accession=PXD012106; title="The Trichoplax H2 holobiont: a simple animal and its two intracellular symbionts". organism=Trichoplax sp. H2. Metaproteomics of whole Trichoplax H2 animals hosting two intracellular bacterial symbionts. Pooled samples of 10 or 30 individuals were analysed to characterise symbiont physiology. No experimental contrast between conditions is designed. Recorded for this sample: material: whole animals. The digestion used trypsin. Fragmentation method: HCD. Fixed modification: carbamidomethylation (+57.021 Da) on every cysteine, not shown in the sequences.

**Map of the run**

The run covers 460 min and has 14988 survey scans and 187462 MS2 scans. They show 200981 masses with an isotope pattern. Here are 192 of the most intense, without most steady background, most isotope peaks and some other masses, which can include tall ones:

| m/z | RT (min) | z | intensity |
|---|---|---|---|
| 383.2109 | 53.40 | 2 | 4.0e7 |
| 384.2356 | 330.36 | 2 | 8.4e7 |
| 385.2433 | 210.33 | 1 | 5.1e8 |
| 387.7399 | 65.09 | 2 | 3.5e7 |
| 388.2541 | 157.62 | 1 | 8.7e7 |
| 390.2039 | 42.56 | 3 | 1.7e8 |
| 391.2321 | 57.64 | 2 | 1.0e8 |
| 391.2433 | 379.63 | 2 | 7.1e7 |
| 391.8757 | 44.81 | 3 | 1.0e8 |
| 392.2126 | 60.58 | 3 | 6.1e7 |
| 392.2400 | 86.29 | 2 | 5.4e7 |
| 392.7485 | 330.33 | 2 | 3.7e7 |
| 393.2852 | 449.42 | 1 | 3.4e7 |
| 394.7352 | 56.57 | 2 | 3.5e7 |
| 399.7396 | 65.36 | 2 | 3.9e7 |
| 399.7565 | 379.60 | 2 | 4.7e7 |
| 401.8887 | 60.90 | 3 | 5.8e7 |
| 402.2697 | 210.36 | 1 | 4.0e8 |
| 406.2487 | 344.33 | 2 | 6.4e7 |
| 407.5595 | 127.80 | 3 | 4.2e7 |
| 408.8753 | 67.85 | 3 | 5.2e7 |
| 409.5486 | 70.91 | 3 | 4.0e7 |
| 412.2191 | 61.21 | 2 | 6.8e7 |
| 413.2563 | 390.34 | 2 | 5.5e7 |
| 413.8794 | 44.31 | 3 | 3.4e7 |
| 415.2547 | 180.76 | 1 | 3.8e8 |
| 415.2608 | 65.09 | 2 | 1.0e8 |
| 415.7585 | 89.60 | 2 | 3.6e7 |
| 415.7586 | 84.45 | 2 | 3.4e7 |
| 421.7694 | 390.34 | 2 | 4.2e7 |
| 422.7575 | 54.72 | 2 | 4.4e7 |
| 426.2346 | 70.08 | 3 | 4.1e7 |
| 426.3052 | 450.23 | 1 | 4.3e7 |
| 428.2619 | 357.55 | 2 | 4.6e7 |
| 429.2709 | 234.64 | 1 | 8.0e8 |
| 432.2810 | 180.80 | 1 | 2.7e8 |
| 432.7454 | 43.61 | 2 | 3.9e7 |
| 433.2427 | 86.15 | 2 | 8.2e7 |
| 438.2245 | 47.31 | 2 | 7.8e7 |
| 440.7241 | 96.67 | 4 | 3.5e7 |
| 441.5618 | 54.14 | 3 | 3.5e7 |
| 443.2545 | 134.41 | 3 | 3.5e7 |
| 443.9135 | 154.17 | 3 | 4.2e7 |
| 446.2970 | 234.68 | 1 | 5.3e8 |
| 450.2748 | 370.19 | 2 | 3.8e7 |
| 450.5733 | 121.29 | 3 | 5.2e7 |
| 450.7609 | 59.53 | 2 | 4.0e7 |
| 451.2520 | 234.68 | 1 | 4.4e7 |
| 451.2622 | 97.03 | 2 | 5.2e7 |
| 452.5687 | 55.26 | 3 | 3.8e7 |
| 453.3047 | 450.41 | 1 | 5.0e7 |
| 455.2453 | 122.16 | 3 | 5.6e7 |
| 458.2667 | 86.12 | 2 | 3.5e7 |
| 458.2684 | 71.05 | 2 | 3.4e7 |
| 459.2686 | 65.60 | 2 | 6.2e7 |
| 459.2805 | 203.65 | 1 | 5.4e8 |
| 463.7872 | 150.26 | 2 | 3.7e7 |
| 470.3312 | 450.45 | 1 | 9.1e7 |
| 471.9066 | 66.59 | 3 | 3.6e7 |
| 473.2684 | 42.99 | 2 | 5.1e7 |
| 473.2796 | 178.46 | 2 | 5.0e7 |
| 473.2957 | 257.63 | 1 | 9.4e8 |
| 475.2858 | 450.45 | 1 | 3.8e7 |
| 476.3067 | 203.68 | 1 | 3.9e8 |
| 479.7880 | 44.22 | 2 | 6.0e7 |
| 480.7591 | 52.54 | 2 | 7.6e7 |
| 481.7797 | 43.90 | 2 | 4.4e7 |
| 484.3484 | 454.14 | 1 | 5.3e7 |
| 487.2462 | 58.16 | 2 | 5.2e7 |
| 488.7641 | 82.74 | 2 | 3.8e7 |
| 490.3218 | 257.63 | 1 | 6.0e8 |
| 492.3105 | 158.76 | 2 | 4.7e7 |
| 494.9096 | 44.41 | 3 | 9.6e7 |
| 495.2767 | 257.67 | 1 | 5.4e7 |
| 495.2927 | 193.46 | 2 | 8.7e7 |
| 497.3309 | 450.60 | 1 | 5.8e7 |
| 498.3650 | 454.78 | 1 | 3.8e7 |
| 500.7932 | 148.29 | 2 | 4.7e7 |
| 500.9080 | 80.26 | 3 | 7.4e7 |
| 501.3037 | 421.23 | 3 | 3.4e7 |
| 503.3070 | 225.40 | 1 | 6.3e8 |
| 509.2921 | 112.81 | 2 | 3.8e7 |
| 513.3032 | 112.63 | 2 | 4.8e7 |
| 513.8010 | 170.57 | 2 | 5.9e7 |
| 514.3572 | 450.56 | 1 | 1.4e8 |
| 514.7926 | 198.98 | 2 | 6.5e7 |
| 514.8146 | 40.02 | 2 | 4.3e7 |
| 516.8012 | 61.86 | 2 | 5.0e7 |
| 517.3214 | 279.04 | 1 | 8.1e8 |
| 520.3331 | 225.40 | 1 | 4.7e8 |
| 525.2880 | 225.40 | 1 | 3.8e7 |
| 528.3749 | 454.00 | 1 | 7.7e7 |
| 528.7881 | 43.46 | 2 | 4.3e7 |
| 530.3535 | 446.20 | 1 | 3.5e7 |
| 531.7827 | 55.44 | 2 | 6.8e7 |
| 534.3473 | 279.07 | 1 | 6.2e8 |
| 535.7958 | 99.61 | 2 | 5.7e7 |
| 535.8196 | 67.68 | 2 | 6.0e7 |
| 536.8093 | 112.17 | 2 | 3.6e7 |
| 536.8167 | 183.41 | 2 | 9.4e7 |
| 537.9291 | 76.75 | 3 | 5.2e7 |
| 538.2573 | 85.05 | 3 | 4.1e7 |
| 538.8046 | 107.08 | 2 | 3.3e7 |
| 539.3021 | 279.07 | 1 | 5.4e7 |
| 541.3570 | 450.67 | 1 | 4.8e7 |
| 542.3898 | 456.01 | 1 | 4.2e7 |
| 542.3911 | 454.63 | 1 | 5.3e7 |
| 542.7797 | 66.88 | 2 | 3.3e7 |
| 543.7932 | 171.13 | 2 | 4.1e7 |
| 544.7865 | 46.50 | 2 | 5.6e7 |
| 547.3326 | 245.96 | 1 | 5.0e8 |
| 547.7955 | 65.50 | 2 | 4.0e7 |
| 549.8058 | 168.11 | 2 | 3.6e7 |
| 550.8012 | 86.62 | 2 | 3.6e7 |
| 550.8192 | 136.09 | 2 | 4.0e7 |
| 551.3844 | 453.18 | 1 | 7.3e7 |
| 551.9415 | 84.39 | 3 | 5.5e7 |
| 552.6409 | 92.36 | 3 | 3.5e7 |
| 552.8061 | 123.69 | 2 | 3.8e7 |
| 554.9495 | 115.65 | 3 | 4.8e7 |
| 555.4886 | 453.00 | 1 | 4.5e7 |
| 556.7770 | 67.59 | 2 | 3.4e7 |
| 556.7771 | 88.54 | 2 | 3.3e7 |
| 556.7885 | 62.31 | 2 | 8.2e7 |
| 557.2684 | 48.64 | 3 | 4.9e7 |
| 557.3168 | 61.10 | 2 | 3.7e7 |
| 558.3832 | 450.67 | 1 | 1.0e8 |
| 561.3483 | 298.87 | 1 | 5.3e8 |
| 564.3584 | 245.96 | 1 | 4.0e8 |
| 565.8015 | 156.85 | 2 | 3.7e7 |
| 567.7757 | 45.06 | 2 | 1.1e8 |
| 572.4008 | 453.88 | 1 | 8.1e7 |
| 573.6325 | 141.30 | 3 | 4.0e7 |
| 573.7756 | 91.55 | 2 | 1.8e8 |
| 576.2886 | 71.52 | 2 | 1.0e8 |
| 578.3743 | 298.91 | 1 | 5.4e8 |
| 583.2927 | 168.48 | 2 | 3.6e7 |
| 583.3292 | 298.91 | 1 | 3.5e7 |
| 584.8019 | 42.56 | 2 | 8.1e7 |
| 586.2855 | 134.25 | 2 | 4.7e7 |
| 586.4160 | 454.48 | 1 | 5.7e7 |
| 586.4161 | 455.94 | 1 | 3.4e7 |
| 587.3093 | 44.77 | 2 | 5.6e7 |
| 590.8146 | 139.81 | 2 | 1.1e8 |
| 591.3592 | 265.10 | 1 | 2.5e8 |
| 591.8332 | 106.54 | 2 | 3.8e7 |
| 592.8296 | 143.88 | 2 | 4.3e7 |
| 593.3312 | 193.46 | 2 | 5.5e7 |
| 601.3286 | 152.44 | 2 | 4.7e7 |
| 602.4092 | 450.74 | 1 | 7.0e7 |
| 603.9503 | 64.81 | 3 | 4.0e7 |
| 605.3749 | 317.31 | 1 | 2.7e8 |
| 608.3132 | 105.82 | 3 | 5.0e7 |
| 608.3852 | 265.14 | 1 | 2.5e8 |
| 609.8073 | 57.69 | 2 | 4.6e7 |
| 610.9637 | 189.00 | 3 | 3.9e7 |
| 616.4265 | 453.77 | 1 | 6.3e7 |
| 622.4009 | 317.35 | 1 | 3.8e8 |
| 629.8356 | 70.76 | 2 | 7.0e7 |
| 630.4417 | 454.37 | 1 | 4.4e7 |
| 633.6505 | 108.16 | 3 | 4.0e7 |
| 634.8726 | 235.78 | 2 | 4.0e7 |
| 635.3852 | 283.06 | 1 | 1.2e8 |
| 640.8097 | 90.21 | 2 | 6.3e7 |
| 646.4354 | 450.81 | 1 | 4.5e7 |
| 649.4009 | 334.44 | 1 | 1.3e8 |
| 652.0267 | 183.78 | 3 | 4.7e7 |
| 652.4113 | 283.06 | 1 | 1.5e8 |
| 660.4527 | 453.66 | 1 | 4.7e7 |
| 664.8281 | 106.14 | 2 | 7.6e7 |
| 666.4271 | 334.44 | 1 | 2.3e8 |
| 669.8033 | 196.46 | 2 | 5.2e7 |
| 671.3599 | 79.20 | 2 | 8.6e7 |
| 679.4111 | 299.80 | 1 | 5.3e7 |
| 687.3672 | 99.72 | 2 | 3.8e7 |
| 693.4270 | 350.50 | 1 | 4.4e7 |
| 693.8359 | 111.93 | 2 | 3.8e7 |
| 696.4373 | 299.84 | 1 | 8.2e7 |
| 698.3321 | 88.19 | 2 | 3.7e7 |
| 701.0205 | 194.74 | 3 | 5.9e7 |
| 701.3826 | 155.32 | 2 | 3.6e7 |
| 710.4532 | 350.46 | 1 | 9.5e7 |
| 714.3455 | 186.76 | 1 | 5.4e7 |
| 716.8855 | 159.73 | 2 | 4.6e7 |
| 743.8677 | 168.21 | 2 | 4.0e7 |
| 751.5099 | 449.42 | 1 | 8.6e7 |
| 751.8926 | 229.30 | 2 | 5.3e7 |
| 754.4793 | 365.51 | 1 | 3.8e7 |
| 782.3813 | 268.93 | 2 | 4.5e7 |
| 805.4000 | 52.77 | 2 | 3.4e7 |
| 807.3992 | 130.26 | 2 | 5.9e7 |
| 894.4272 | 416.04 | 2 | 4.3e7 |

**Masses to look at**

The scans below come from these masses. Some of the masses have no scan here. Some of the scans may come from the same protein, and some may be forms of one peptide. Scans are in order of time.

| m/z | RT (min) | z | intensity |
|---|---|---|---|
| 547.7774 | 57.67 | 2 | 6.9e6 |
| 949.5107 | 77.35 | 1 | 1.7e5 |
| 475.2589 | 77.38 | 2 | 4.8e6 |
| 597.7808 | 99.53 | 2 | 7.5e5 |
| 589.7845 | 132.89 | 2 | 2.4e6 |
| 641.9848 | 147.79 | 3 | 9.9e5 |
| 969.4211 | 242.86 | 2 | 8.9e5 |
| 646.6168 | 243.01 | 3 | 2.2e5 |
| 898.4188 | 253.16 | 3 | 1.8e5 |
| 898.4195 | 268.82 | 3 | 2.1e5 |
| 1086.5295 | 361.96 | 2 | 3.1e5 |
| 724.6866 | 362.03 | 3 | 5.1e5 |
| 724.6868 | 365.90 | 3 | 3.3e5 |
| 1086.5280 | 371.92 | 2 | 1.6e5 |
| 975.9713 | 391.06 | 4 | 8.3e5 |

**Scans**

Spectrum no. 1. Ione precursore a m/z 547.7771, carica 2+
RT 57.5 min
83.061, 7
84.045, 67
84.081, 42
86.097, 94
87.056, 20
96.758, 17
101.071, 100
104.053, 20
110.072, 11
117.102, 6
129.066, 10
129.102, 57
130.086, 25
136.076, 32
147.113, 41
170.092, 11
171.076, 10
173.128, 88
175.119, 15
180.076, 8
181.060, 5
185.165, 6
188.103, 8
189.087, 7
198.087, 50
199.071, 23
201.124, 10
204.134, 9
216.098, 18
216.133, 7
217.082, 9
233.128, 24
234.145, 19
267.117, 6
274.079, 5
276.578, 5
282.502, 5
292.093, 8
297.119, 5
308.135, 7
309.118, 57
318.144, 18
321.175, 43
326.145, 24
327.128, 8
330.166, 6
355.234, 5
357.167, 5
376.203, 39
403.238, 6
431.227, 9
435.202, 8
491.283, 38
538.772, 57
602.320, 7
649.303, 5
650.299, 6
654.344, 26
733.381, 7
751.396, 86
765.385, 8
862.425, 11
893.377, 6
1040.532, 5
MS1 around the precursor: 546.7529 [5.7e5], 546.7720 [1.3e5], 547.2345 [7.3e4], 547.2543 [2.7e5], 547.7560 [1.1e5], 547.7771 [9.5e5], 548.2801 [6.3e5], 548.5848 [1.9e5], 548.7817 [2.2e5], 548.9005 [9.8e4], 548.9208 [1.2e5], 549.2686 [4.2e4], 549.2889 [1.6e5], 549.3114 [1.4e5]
What each peak is: 147.113 [y1 +K]; 234.145 [y2 +S]; 321.175 [y3 +S]; 491.283 [y5 +GL]; 654.344 [y6 +Y]; 751.396 [y7 +P]; 376.203 [y7++]; 216.098 [b2 +QS]; 129.102 [y1-H2O]; 130.086 [y1-NH3]; 216.133 [y2-H2O]; 733.381 [y7-H2O]; 862.425 [y8-NH3]; 431.227 [y8-H2O++]; 198.087 [b2-H2O]; 199.071 [b2-NH3]; 326.145 [b3-H2O]; 327.128 [b3-NH3]; 101.071 [a1]; 188.103 [a2]; 538.772 [precursor-H2O++]; 173.128 [int. LS-CO]; 201.124 [int. LS]; 318.144 [int. PYG]; 84.045 [imm. Q-NH3]; 84.081 [imm. K-NH3]; 86.097 [imm. L/I]; 136.076 [imm. Y]
Shortlist:
  QSQPYGLSSK	confident

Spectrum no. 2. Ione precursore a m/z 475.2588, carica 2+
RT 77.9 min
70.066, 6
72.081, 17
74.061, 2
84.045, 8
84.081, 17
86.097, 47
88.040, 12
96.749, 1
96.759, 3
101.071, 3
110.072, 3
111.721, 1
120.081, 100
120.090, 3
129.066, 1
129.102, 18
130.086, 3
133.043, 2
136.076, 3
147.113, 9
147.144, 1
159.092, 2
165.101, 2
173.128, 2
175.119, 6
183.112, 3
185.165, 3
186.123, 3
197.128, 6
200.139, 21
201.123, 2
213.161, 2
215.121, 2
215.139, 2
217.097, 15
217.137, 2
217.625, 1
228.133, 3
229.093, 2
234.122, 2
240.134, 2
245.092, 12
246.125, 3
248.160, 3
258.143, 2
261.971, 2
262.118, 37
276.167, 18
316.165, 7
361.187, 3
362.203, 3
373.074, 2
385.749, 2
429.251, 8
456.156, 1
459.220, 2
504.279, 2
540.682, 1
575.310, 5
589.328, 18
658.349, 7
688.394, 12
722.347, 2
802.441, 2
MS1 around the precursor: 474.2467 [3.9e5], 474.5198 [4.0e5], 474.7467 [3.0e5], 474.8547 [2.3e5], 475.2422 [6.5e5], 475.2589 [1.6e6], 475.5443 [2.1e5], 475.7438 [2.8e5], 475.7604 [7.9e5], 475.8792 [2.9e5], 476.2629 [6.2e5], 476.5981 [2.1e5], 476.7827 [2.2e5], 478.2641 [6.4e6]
What each peak is: 147.113 [y1 +K]; 248.160 [y2 +T]; 362.203 [y3 +N]; 589.328 [y5 +IN]; 688.394 [y6 +V]; 802.441 [y7 +N]; 262.118 [b2 +FN]; 361.187 [b3 +V]; 129.102 [y1-H2O]; 130.086 [y1-NH3]; 459.220 [y4-NH3]; 245.092 [b2-NH3]; 234.122 [a2]; 185.165 [int. VI-CO]; 200.139 [int. IN-CO]; 213.161 [int. VI]; 228.133 [int. IN]; 229.093 [int. NN]; 72.081 [imm. V]; 74.061 [imm. T]; 84.081 [imm. K-NH3]; 86.097 [imm. L/I]; 120.081 [imm. F]
Shortlist:
  FNVINNTK	confident

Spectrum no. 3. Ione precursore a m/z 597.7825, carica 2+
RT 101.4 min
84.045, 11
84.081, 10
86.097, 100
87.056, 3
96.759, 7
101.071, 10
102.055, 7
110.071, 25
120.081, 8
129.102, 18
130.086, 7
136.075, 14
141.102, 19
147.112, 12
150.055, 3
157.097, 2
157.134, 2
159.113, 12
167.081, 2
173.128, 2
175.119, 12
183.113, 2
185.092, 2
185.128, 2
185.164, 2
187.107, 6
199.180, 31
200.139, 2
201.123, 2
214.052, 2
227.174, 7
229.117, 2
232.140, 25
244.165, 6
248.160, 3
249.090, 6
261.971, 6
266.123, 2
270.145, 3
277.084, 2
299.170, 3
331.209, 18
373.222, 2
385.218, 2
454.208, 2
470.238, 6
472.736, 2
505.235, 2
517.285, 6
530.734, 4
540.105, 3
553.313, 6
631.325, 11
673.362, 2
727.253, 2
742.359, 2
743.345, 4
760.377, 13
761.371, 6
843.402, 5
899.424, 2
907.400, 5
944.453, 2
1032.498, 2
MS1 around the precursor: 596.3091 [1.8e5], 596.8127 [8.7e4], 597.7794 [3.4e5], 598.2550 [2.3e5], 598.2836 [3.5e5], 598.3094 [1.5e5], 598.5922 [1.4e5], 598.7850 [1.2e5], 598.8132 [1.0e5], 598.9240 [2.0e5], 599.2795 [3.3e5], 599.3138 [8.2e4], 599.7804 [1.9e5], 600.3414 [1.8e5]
What each peak is: 175.119 [y1 +R]; 232.140 [y2 +G]; 331.209 [y3 +V]; 517.285 [y4 +W]; 631.325 [y5 +N]; 760.377 [y6 +E]; 907.400 [y7 +M(+15.99)]; 454.208 [y7++]; 187.107 [b2 +VS]; 742.359 [y6-H2O]; 743.345 [y6-NH3]; 944.453 [y8-CH4SO]; 270.145 [b3-H2O]; 899.424 [b8-CH4SO]; 159.113 [a2]; 84.045 [imm. E-H2O]; 87.056 [imm. N]; 102.055 [imm. E]
Shortlist:
  VSTM(+15.99)ENWVGR	confident

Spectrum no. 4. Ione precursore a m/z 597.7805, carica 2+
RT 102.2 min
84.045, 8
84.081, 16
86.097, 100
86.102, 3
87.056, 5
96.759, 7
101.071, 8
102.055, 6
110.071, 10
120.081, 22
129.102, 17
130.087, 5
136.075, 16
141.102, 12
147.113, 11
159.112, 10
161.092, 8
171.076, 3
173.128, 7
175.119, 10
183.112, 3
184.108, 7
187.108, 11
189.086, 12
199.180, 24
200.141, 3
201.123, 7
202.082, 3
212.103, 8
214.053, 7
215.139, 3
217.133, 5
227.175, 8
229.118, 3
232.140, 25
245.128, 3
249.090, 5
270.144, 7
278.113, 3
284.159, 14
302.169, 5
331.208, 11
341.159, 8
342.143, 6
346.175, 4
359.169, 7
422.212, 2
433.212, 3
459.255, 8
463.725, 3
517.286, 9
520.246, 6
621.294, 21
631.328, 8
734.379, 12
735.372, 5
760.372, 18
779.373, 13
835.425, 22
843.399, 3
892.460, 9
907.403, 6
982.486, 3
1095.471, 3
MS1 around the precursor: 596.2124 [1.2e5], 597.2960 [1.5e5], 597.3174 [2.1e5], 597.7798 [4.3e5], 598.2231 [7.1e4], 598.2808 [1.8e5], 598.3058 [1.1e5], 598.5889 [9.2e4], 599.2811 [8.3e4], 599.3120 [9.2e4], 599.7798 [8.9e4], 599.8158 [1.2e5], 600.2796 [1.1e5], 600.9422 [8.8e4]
Same precursor as scan 3. The peaks in common include scan 3's b2, y1, y2, y3, y4, y5, y6 and y7.
What each peak is: 175.119 [y1 +R]; 232.140 [y2 +G]; 331.208 [y3 +V]; 517.286 [y4 +W]; 631.328 [y5 +N]; 760.372 [y6 +E]; 907.403 [y7 +M(+15.99)]; 187.108 [b2 +VS]; 270.144 [b3-H2O]; 159.112 [a2]; 84.045 [imm. E-H2O]; 87.056 [imm. N]; 102.055 [imm. E]
Shortlist:
  VSTM(+15.99)ENWVGR	confident
Likely interfering peptide: NPFTITSSGNR (2+, m/z 597.30): 212.103 [b2]; 359.169 [b3]; 433.212 [y4]; 520.246 [y5]; 621.294 [y6]; 734.379 [y7]; 835.425 [y8]; 982.486 [y9]

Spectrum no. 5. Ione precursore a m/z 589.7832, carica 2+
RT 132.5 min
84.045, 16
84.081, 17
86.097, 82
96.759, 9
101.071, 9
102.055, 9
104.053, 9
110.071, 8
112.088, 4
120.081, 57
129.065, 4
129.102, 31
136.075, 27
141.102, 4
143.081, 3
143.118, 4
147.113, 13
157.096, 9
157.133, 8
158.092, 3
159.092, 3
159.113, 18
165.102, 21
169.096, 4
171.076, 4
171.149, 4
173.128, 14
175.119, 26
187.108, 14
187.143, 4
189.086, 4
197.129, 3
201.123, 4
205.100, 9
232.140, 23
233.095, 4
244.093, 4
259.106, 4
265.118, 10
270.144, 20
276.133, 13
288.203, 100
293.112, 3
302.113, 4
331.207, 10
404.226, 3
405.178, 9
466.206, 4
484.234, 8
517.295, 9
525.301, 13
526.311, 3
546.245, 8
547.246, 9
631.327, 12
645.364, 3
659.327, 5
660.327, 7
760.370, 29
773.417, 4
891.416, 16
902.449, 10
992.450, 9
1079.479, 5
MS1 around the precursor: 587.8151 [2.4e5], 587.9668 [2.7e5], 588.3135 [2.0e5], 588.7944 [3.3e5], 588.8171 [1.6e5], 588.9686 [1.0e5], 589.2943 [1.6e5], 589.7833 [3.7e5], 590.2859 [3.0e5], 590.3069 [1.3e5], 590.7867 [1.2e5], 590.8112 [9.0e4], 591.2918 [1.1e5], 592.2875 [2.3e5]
Against scan 4, this peptide measures about 15.99 Da lighter. Recurring here: that scan's b2, y1, y2, y3, y4, y5 and y6. Shifted by that mass: that scan's y7 to 891.416.
What each peak is: 175.119 [y1 +R]; 232.140 [y2 +G]; 331.207 [y3 +V]; 517.295 [y4 +W]; 631.327 [y5 +N]; 760.370 [y6 +E]; 891.416 [y7 +M]; 992.450 [y8 +T]; 1079.479 [y9 +S]; 187.108 [b2 +VS]; 158.092 [y1-NH3]; 169.096 [b2-H2O]; 270.144 [b3-H2O]; 159.113 [a2]; 84.045 [imm. E-H2O]; 102.055 [imm. E]; 104.053 [imm. M]; 112.088 [imm. R-NH3]; 159.092 [imm. W]
Shortlist:
  VSTMENWVGR	confident

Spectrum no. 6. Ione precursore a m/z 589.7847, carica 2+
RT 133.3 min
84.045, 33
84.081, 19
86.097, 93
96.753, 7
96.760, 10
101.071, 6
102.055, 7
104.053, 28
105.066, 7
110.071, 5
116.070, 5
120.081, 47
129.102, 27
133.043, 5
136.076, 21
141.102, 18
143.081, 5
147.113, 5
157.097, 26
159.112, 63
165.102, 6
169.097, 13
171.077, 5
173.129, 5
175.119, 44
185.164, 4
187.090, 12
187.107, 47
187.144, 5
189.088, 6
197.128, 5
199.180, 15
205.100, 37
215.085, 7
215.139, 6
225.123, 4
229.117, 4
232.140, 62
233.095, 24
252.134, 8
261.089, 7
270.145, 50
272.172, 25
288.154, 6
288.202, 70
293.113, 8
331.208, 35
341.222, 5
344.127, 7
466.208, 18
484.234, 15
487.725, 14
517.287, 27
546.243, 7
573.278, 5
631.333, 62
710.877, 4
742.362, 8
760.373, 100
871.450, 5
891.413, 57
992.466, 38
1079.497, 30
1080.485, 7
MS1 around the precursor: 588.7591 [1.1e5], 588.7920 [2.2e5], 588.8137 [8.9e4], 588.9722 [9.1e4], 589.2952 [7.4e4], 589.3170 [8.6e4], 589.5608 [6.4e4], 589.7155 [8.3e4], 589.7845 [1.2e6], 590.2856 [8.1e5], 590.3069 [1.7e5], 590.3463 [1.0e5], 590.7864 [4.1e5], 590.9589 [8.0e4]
Same precursor as scan 5. Shared peaks include scan 5's y2, y3, y4, y5, y6, y7, y8 and y9.
What each peak is: 175.119 [y1 +R]; 232.140 [y2 +G]; 331.208 [y3 +V]; 517.287 [y4 +W]; 631.333 [y5 +N]; 760.373 [y6 +E]; 891.413 [y7 +M]; 992.466 [y8 +T]; 1079.497 [y9 +S]; 187.107 [b2 +VS]; 288.154 [b3 +T]; 742.362 [y6-H2O]; 487.725 [y8-H2O++]; 169.097 [b2-H2O]; 270.145 [b3-H2O]; 159.112 [a2]; 129.102 [int. VG-CO]; 157.097 [int. VG]; 171.077 [int. ST-H2O]; 189.088 [int. ST]; 205.100 [int. TM-CO]; 215.085 [int. TM-H2O]; 233.095 [int. TM]; 261.089 [int. ME]; 84.045 [imm. E-H2O]; 102.055 [imm. E]; 104.053 [imm. M]
Shortlist:
  VSTMENWVGR	confident

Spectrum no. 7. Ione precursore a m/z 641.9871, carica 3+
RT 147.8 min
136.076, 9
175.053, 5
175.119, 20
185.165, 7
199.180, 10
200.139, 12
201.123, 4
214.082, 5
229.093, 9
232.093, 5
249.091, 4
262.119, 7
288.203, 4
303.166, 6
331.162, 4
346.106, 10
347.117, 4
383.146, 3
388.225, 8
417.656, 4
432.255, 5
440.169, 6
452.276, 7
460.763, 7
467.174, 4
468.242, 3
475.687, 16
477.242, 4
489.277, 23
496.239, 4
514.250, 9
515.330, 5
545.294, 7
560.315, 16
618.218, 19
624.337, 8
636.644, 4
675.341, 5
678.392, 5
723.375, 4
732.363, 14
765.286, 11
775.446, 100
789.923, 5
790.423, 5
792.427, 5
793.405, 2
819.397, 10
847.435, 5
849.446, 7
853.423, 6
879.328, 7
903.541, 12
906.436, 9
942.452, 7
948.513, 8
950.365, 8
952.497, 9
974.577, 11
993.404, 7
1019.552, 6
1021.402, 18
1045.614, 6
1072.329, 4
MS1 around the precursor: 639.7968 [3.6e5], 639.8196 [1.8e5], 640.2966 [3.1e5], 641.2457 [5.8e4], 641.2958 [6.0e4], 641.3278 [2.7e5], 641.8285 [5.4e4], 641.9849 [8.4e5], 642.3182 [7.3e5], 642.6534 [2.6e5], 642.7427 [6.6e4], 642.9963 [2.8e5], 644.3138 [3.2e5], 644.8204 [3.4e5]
What each peak is: 175.119 [y1 +R]; 515.330 [y4 +QIV]; 678.392 [y5 +Y]; 775.446 [y6 +P]; 388.225 [y6++]; 903.541 [y7 +K]; 452.276 [y7++]; 974.577 [y8 +A]; 1045.614 [y9 +A]; 789.923 [y14++]; 249.091 [b2 +M(+15.99)T]; 346.106 [b3 +N(-17.03)]; 618.218 [b6 +GSQ]; 765.286 [b7 +F]; 879.328 [b8 +N]; 950.365 [b9 +A]; 1021.402 [b10 +A]; 993.404 [a10]; 200.139 [int. AK]; 262.119 [int. FN]; 136.076 [imm. Y]; 790.423 [y14++ isotope]
Shortlist:
  M(+15.99)TN(-17.03)GSQFNAAKPYQIVR	fairly confident

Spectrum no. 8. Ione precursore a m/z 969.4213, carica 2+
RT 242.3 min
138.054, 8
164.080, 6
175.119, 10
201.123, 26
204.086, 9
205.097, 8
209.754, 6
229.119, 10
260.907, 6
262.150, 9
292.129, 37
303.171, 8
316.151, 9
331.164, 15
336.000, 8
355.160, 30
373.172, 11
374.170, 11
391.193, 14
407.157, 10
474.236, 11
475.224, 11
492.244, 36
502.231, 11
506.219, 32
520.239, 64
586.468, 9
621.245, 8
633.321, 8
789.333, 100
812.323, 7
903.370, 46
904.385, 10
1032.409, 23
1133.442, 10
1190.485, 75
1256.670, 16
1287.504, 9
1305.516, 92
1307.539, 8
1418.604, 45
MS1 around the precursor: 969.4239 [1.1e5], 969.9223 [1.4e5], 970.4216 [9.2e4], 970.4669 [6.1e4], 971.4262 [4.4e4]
What each peak is: 175.119 [y1 +R]; 262.150 [y2 +S]; 391.193 [y3 +E]; 506.219 [y4 +D]; 621.245 [y5 +D]; 789.333 [y7 +PA]; 903.370 [y8 +N]; 1032.409 [y9 +E]; 1190.485 [y11 +GT]; 1305.516 [y12 +D]; 1418.604 [y13 +I]; 229.119 [b2 +DL]; 316.151 [b3 +S]; 373.172 [b4 +G]; 520.239 [b5 +F]; 633.321 [b6 +I]; 374.170 [y3-NH3]; 1287.504 [y12-H2O]; 355.160 [b4-H2O]; 502.231 [b5-H2O]; 201.123 [a2]; 492.244 [a5]; 205.097 [int. GF]; 292.129 [int. SGF]
Shortlist:
  DLSGFIDGTENPADDESR	confident

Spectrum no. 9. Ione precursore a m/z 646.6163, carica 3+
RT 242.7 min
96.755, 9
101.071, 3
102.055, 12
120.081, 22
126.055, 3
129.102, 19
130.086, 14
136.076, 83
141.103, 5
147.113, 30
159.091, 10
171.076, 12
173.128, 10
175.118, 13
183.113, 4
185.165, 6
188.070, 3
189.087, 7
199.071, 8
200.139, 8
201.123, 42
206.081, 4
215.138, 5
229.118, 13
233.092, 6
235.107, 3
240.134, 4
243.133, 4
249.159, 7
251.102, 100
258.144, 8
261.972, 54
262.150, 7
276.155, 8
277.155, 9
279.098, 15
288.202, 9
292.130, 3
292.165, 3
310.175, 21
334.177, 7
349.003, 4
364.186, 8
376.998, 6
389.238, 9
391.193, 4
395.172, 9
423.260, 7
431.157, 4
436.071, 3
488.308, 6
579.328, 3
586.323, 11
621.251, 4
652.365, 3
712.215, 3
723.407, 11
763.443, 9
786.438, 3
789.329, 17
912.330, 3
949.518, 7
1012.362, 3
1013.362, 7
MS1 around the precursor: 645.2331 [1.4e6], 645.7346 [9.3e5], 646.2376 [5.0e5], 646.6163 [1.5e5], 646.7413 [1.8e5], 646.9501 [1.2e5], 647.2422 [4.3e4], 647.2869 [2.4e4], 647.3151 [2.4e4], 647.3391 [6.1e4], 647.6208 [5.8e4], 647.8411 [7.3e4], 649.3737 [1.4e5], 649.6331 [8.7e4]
The same neutral mass as scan 8, at another charge and at about the same time. Recurring here: scan 8's b2, y1, y2, y3, y5 and y7.
What each peak is: 175.118 [y1 +R]; 262.150 [y2 +S]; 391.193 [y3 +E]; 621.251 [y5 +DD]; 789.329 [y7 +PA]; 395.172 [y7++]; 229.118 [b2 +DL]; 201.123 [a2]; 102.055 [imm. E]; 120.081 [imm. F]
Shortlist:
  DLSGFIDGTENPADDESR	fairly confident

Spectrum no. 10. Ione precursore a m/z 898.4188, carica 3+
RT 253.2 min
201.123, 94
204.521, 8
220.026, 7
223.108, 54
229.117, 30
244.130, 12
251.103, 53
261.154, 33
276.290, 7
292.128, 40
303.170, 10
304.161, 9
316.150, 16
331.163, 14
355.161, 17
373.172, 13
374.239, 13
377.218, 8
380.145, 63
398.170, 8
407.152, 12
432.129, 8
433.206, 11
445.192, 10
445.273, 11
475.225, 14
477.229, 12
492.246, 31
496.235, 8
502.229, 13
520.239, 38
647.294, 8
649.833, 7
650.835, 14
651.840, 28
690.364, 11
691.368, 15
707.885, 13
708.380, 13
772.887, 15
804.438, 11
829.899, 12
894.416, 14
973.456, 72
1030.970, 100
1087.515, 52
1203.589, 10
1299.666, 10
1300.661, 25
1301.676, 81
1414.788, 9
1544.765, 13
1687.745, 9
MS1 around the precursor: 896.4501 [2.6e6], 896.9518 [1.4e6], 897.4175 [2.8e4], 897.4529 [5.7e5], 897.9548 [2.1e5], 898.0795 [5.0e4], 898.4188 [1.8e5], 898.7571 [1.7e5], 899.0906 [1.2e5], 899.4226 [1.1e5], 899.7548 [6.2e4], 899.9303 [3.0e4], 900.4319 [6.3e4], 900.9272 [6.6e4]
Against scan 8, the neutral mass is about 755.41 Da heavier. Shared peaks include that scan's b2, b3, b4 and b5. Moved by the same mass: that scan's y7 to 1544.765 (y14 here).
What each peak is: 261.154 [y2 +NK]; 374.239 [y3 +I]; 445.273 [y4 +A]; 1544.765 [y14]; 772.887 [y14++]; 829.899 [y15++ +N]; 894.416 [y16++ +E]; 973.456 [y18++ +GT]; 1030.970 [y19++ +D]; 1087.515 [y20++ +I]; 229.117 [b2 +DL]; 316.150 [b3 +S]; 373.172 [b4 +G]; 520.239 [b5 +F]; 244.130 [y2-NH3]; 355.161 [b4-H2O]; 502.229 [b5-H2O]; 201.123 [a2]; 492.246 [a5]; 292.128 [int. SGF]; 433.206 [int. GFID]
Shortlist:
  DLSGFIDGTENPADDESRTEVAINK	confident

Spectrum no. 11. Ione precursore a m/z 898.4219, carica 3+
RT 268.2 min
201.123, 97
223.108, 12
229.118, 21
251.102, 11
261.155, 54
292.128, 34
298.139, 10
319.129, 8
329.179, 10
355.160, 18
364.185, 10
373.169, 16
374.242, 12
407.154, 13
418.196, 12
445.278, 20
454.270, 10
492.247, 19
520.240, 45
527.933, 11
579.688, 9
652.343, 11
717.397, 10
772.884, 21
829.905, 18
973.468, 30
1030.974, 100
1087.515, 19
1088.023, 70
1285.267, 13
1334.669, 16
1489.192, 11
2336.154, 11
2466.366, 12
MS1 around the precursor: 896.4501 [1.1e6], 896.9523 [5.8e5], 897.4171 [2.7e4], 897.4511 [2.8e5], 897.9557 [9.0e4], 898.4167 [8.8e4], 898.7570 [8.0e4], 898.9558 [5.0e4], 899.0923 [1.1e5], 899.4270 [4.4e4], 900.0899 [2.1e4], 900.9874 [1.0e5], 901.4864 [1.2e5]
The same precursor as scan 10, but 15 min later. The peaks in common include that scan's y2, y3, y4, y14++, y15++, y18++, y19++ and y20++.
What each peak is: 261.155 [y2 +NK]; 374.242 [y3 +I]; 445.278 [y4 +A]; 772.884 [y14++]; 829.905 [y15++ +N]; 973.468 [y18++ +GTE]; 1030.974 [y19++ +D]; 1087.515 [y20++ +I]; 229.118 [b2 +DL]; 373.169 [b4 +SG]; 520.240 [b5 +F]; 298.139 [b3-H2O]; 355.160 [b4-H2O]; 201.123 [a2]; 492.247 [a5]; 292.128 [int. SGF]
Shortlist:
  DLSGFIDGTENPADDESRTEVAINK	fairly confident

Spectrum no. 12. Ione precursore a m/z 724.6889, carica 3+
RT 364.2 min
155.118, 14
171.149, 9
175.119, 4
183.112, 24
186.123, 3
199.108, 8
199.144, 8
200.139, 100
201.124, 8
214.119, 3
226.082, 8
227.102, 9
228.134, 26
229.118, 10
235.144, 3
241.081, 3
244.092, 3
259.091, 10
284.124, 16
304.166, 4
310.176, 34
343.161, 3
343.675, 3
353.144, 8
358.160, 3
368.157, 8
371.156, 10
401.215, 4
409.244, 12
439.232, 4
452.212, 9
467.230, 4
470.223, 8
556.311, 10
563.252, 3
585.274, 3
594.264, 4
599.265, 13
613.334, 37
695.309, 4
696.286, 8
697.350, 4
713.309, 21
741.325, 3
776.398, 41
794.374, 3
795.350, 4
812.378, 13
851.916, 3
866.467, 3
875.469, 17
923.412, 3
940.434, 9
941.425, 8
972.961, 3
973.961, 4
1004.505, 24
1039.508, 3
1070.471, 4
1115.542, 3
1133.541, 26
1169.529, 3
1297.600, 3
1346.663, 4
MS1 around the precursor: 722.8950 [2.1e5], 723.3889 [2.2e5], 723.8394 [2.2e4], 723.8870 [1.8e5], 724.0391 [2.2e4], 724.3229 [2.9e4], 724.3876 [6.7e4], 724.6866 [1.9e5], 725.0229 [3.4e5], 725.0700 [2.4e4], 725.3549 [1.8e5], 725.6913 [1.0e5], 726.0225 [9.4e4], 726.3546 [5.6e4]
What each peak is: 310.176 [y2 +YK]; 409.244 [y3 +V]; 556.311 [y4 +F]; 613.334 [y5 +G]; 776.398 [y6 +Y]; 875.469 [y7 +V]; 1004.505 [y8 +E]; 1133.541 [y9 +E]; 1346.663 [y11 +NV]; 972.961 [y17++]; 228.134 [b2 +NL]; 697.350 [b7]; 940.434 [b9 +EN]; 1039.508 [b10 +V]; 1297.600 [b12 +EE]; 1115.542 [y9-H2O]; 923.412 [b9-NH3]; 200.139 [a2]; 186.123 [int. NV-CO]; 199.108 [int. PE-CO]; 201.124 [int. VE-CO]; 214.119 [int. NV]; 226.082 [int. EN-H2O]; 227.102 [int. PE]; 229.118 [int. VE]; 241.081 [int. EE-H2O]; 244.092 [int. EN]; 259.091 [int. EE]; 284.124 [int. PEG]; 304.166 [int. GFV]; 343.161 [int. VEN]; 358.160 [int. VEE]; 368.157 [int. YGF]; 371.156 [int. PEGS]; 467.230 [int. VYGF]; 470.223 [int. PEGSV]; 599.265 [int. PEGSVE]
Shortlist:
  NLPEGSVENVEEVYGFVYK	confident

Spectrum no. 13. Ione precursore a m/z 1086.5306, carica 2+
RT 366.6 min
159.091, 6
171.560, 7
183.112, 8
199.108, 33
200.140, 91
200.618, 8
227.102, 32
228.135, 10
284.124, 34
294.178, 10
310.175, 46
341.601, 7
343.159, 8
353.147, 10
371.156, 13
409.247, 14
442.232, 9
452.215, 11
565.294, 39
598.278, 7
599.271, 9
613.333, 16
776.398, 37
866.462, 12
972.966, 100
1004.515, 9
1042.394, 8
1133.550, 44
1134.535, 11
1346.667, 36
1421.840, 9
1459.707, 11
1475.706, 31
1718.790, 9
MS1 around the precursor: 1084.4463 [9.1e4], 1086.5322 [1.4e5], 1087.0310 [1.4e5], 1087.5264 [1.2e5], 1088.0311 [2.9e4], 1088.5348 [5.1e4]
The same neutral mass as scan 12, in a different charge state, but 2 min later. The peaks in common include scan 12's y2, y3, y5, y6, y8, y9, y11 and y17++.
What each peak is: 310.175 [y2 +YK]; 409.247 [y3 +V]; 613.333 [y5 +GF]; 776.398 [y6 +Y]; 1004.515 [y8 +EV]; 1133.550 [y9 +E]; 1346.667 [y11 +NV]; 1475.706 [y12 +E]; 972.966 [y17++]; 228.135 [b2 +NL]; 598.278 [b6]; 200.140 [a2]; 199.108 [int. PE-CO]; 227.102 [int. PE]; 284.124 [int. PEG]; 343.159 [int. VEN]; 371.156 [int. PEGS]; 442.232 [int. VENV]; 599.271 [int. PEGSVE]
Shortlist:
  NLPEGSVENVEEVYGFVYK	confident

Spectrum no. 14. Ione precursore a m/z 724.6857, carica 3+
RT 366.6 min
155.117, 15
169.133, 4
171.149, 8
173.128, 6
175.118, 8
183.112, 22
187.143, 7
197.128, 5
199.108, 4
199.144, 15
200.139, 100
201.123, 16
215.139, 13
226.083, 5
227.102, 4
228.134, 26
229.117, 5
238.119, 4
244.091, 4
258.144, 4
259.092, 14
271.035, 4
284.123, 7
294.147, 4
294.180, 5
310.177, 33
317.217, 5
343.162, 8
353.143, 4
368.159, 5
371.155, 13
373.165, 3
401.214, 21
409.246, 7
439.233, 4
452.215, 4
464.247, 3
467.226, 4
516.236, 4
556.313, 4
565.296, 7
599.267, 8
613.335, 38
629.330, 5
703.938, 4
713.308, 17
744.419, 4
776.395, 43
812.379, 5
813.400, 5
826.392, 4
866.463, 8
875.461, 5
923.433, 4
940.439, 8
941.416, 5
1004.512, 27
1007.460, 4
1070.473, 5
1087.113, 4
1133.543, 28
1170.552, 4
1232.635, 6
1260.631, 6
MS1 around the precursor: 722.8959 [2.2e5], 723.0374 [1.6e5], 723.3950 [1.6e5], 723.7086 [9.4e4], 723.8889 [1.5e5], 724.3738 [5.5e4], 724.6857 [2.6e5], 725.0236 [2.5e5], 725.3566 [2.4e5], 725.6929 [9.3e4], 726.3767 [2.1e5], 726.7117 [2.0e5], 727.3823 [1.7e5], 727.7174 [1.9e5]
The same precursor as scan 12, but 2 min later. Shared peaks include scan 12's y2, y3, y4, y5, y6, y7, y8 and y9.
What each peak is: 310.177 [y2 +YK]; 409.246 [y3 +V]; 556.313 [y4 +F]; 613.335 [y5 +G]; 776.395 [y6 +Y]; 875.461 [y7 +V]; 1004.512 [y8 +E]; 1133.543 [y9 +E]; 1232.635 [y10 +V]; 228.134 [b2 +NL]; 826.392 [b8]; 940.439 [b9 +N]; 200.139 [a2]; 199.108 [int. PE-CO]; 201.123 [int. VE-CO]; 226.083 [int. EN-H2O]; 227.102 [int. PE]; 229.117 [int. VE]; 244.091 [int. EN]; 259.092 [int. EE]; 284.123 [int. PEG]; 343.162 [int. VEN]; 368.159 [int. YGF]; 371.155 [int. PEGS]; 467.226 [int. VYGF]; 599.267 [int. PEGSVE]
Shortlist:
  NLPEGSVENVEEVYGFVYK	confident

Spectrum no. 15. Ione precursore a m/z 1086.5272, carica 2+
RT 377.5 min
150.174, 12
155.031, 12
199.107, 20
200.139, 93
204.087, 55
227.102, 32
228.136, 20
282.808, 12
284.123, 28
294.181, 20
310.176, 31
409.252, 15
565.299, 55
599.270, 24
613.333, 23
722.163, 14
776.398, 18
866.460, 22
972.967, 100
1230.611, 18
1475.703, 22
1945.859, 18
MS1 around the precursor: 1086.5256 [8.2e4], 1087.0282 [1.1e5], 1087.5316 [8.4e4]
Same neutral mass as scan 14, at another charge, but 11 min later. Shared peaks include that scan's b2, y2, y5 and y6.
What each peak is: 310.176 [y2 +YK]; 613.333 [y5 +GFV]; 776.398 [y6 +Y]; 1475.703 [y12]; 972.967 [y17++]; 228.136 [b2 +NL]; 200.139 [a2]; 199.107 [int. PE-CO]; 227.102 [int. PE]; 284.123 [int. PEG]; 599.270 [int. PEGSVE]
Shortlist:
  NLPEGSVENVEEVYGFVYK	fairly confident

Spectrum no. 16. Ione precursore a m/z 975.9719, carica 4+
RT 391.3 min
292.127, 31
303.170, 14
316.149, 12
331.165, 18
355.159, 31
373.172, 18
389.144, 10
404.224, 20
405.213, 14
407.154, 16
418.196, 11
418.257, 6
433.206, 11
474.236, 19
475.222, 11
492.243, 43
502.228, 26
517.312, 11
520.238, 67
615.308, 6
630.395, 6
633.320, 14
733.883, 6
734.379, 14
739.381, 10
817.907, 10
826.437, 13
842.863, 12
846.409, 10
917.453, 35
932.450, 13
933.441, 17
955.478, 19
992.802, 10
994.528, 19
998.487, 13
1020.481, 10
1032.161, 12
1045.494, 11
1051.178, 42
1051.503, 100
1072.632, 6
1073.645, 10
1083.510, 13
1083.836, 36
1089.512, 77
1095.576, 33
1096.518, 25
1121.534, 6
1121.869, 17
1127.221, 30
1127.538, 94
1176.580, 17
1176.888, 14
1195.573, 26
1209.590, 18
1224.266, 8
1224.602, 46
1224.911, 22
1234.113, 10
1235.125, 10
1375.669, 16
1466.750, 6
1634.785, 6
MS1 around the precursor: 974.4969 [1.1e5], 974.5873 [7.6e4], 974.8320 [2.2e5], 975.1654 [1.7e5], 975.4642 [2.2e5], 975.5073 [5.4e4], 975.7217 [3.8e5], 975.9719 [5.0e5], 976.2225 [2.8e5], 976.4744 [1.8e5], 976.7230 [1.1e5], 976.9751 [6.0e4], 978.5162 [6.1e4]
What each peak is: 404.224 [y3 +TQR]; 517.312 [y4 +I]; 630.395 [y5 +L]; 994.528 [y9]; 1095.576 [y10 +T]; 1224.602 [y11 +E]; 1466.750 [y13 +NK]; 733.883 [y13++]; 1234.113 [y22++]; 1375.669 [y25++ +PAD]; 917.453 [y25+++]; 955.478 [y26+++ +N]; 998.487 [y27+++ +E]; 1032.161 [y28+++ +T]; 1051.178 [y29+++ +G]; 1089.512 [y30+++ +D]; 1127.221 [y31+++ +I]; 1224.266 [y34+++ +SGF]; 316.149 [b3 +DLS]; 373.172 [b4 +G]; 520.238 [b5 +F]; 633.320 [b6 +I]; 355.159 [b4-H2O]; 502.228 [b5-H2O]; 615.308 [b6-H2O]; 492.243 [a5]; 292.127 [int. SGF]; 405.213 [int. LSGF]; 433.206 [int. GFID]; 734.379 [y13++ isotope]
Shortlist:
  DLSGFIDGTENPADDESRTEVAINKETGGSYLITQR selected as M+2	fairly confident

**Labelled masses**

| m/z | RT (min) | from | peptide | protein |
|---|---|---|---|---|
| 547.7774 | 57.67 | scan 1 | QSQPYGLSSK | Dyp-type peroxidase (B3RLX2) |
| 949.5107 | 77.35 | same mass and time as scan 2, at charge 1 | FNVINNTK | Dyp-type peroxidase (B3RLX2) |
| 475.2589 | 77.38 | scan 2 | FNVINNTK | Dyp-type peroxidase (B3RLX2) |
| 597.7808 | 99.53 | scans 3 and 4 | VSTM(+15.99)ENWVGR | Dyp-type peroxidase (B3RLX2) |
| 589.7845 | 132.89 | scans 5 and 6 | VSTMENWVGR | Dyp-type peroxidase (B3RLX2) |
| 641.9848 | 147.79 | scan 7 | M(+15.99)TN(-17.03)GSQFNAAKPYQIVR | Dyp-type peroxidase (B3RLX2) |
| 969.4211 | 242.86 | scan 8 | DLSGFIDGTENPADDESR | Dyp-type peroxidase (B3RLX2) |
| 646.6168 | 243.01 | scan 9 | DLSGFIDGTENPADDESR | Dyp-type peroxidase (B3RLX2) |
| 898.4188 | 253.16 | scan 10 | DLSGFIDGTENPADDESRTEVAINK | Dyp-type peroxidase (B3RLX2) |
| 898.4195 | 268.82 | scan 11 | DLSGFIDGTENPADDESRTEVAINK | Dyp-type peroxidase (B3RLX2) |
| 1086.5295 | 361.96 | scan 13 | NLPEGSVENVEEVYGFVYK | Dyp-type peroxidase (B3RLX2) |
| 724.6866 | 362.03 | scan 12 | NLPEGSVENVEEVYGFVYK | Dyp-type peroxidase (B3RLX2) |
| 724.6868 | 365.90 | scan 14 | NLPEGSVENVEEVYGFVYK | Dyp-type peroxidase (B3RLX2) |
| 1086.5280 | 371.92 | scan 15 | NLPEGSVENVEEVYGFVYK | Dyp-type peroxidase (B3RLX2) |
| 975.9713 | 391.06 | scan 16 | DLSGFIDGTENPADDESRTEVAINKETGGSYLITQR selected as M+2 | Dyp-type peroxidase (B3RLX2) |

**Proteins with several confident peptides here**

- Scans 1, 2, 3, 4, 5, 6, 7, 8, 9, 10, 11, 12, 13, 14, 15 and 16: 8 peptides of Dyp-type peroxidase (TRIADDRAFT_20245, B3RLX2, Trichoplax adhaerens). These scans cover residues 114-132, 136-171, 176-193 and 213-239 of its 298 residues.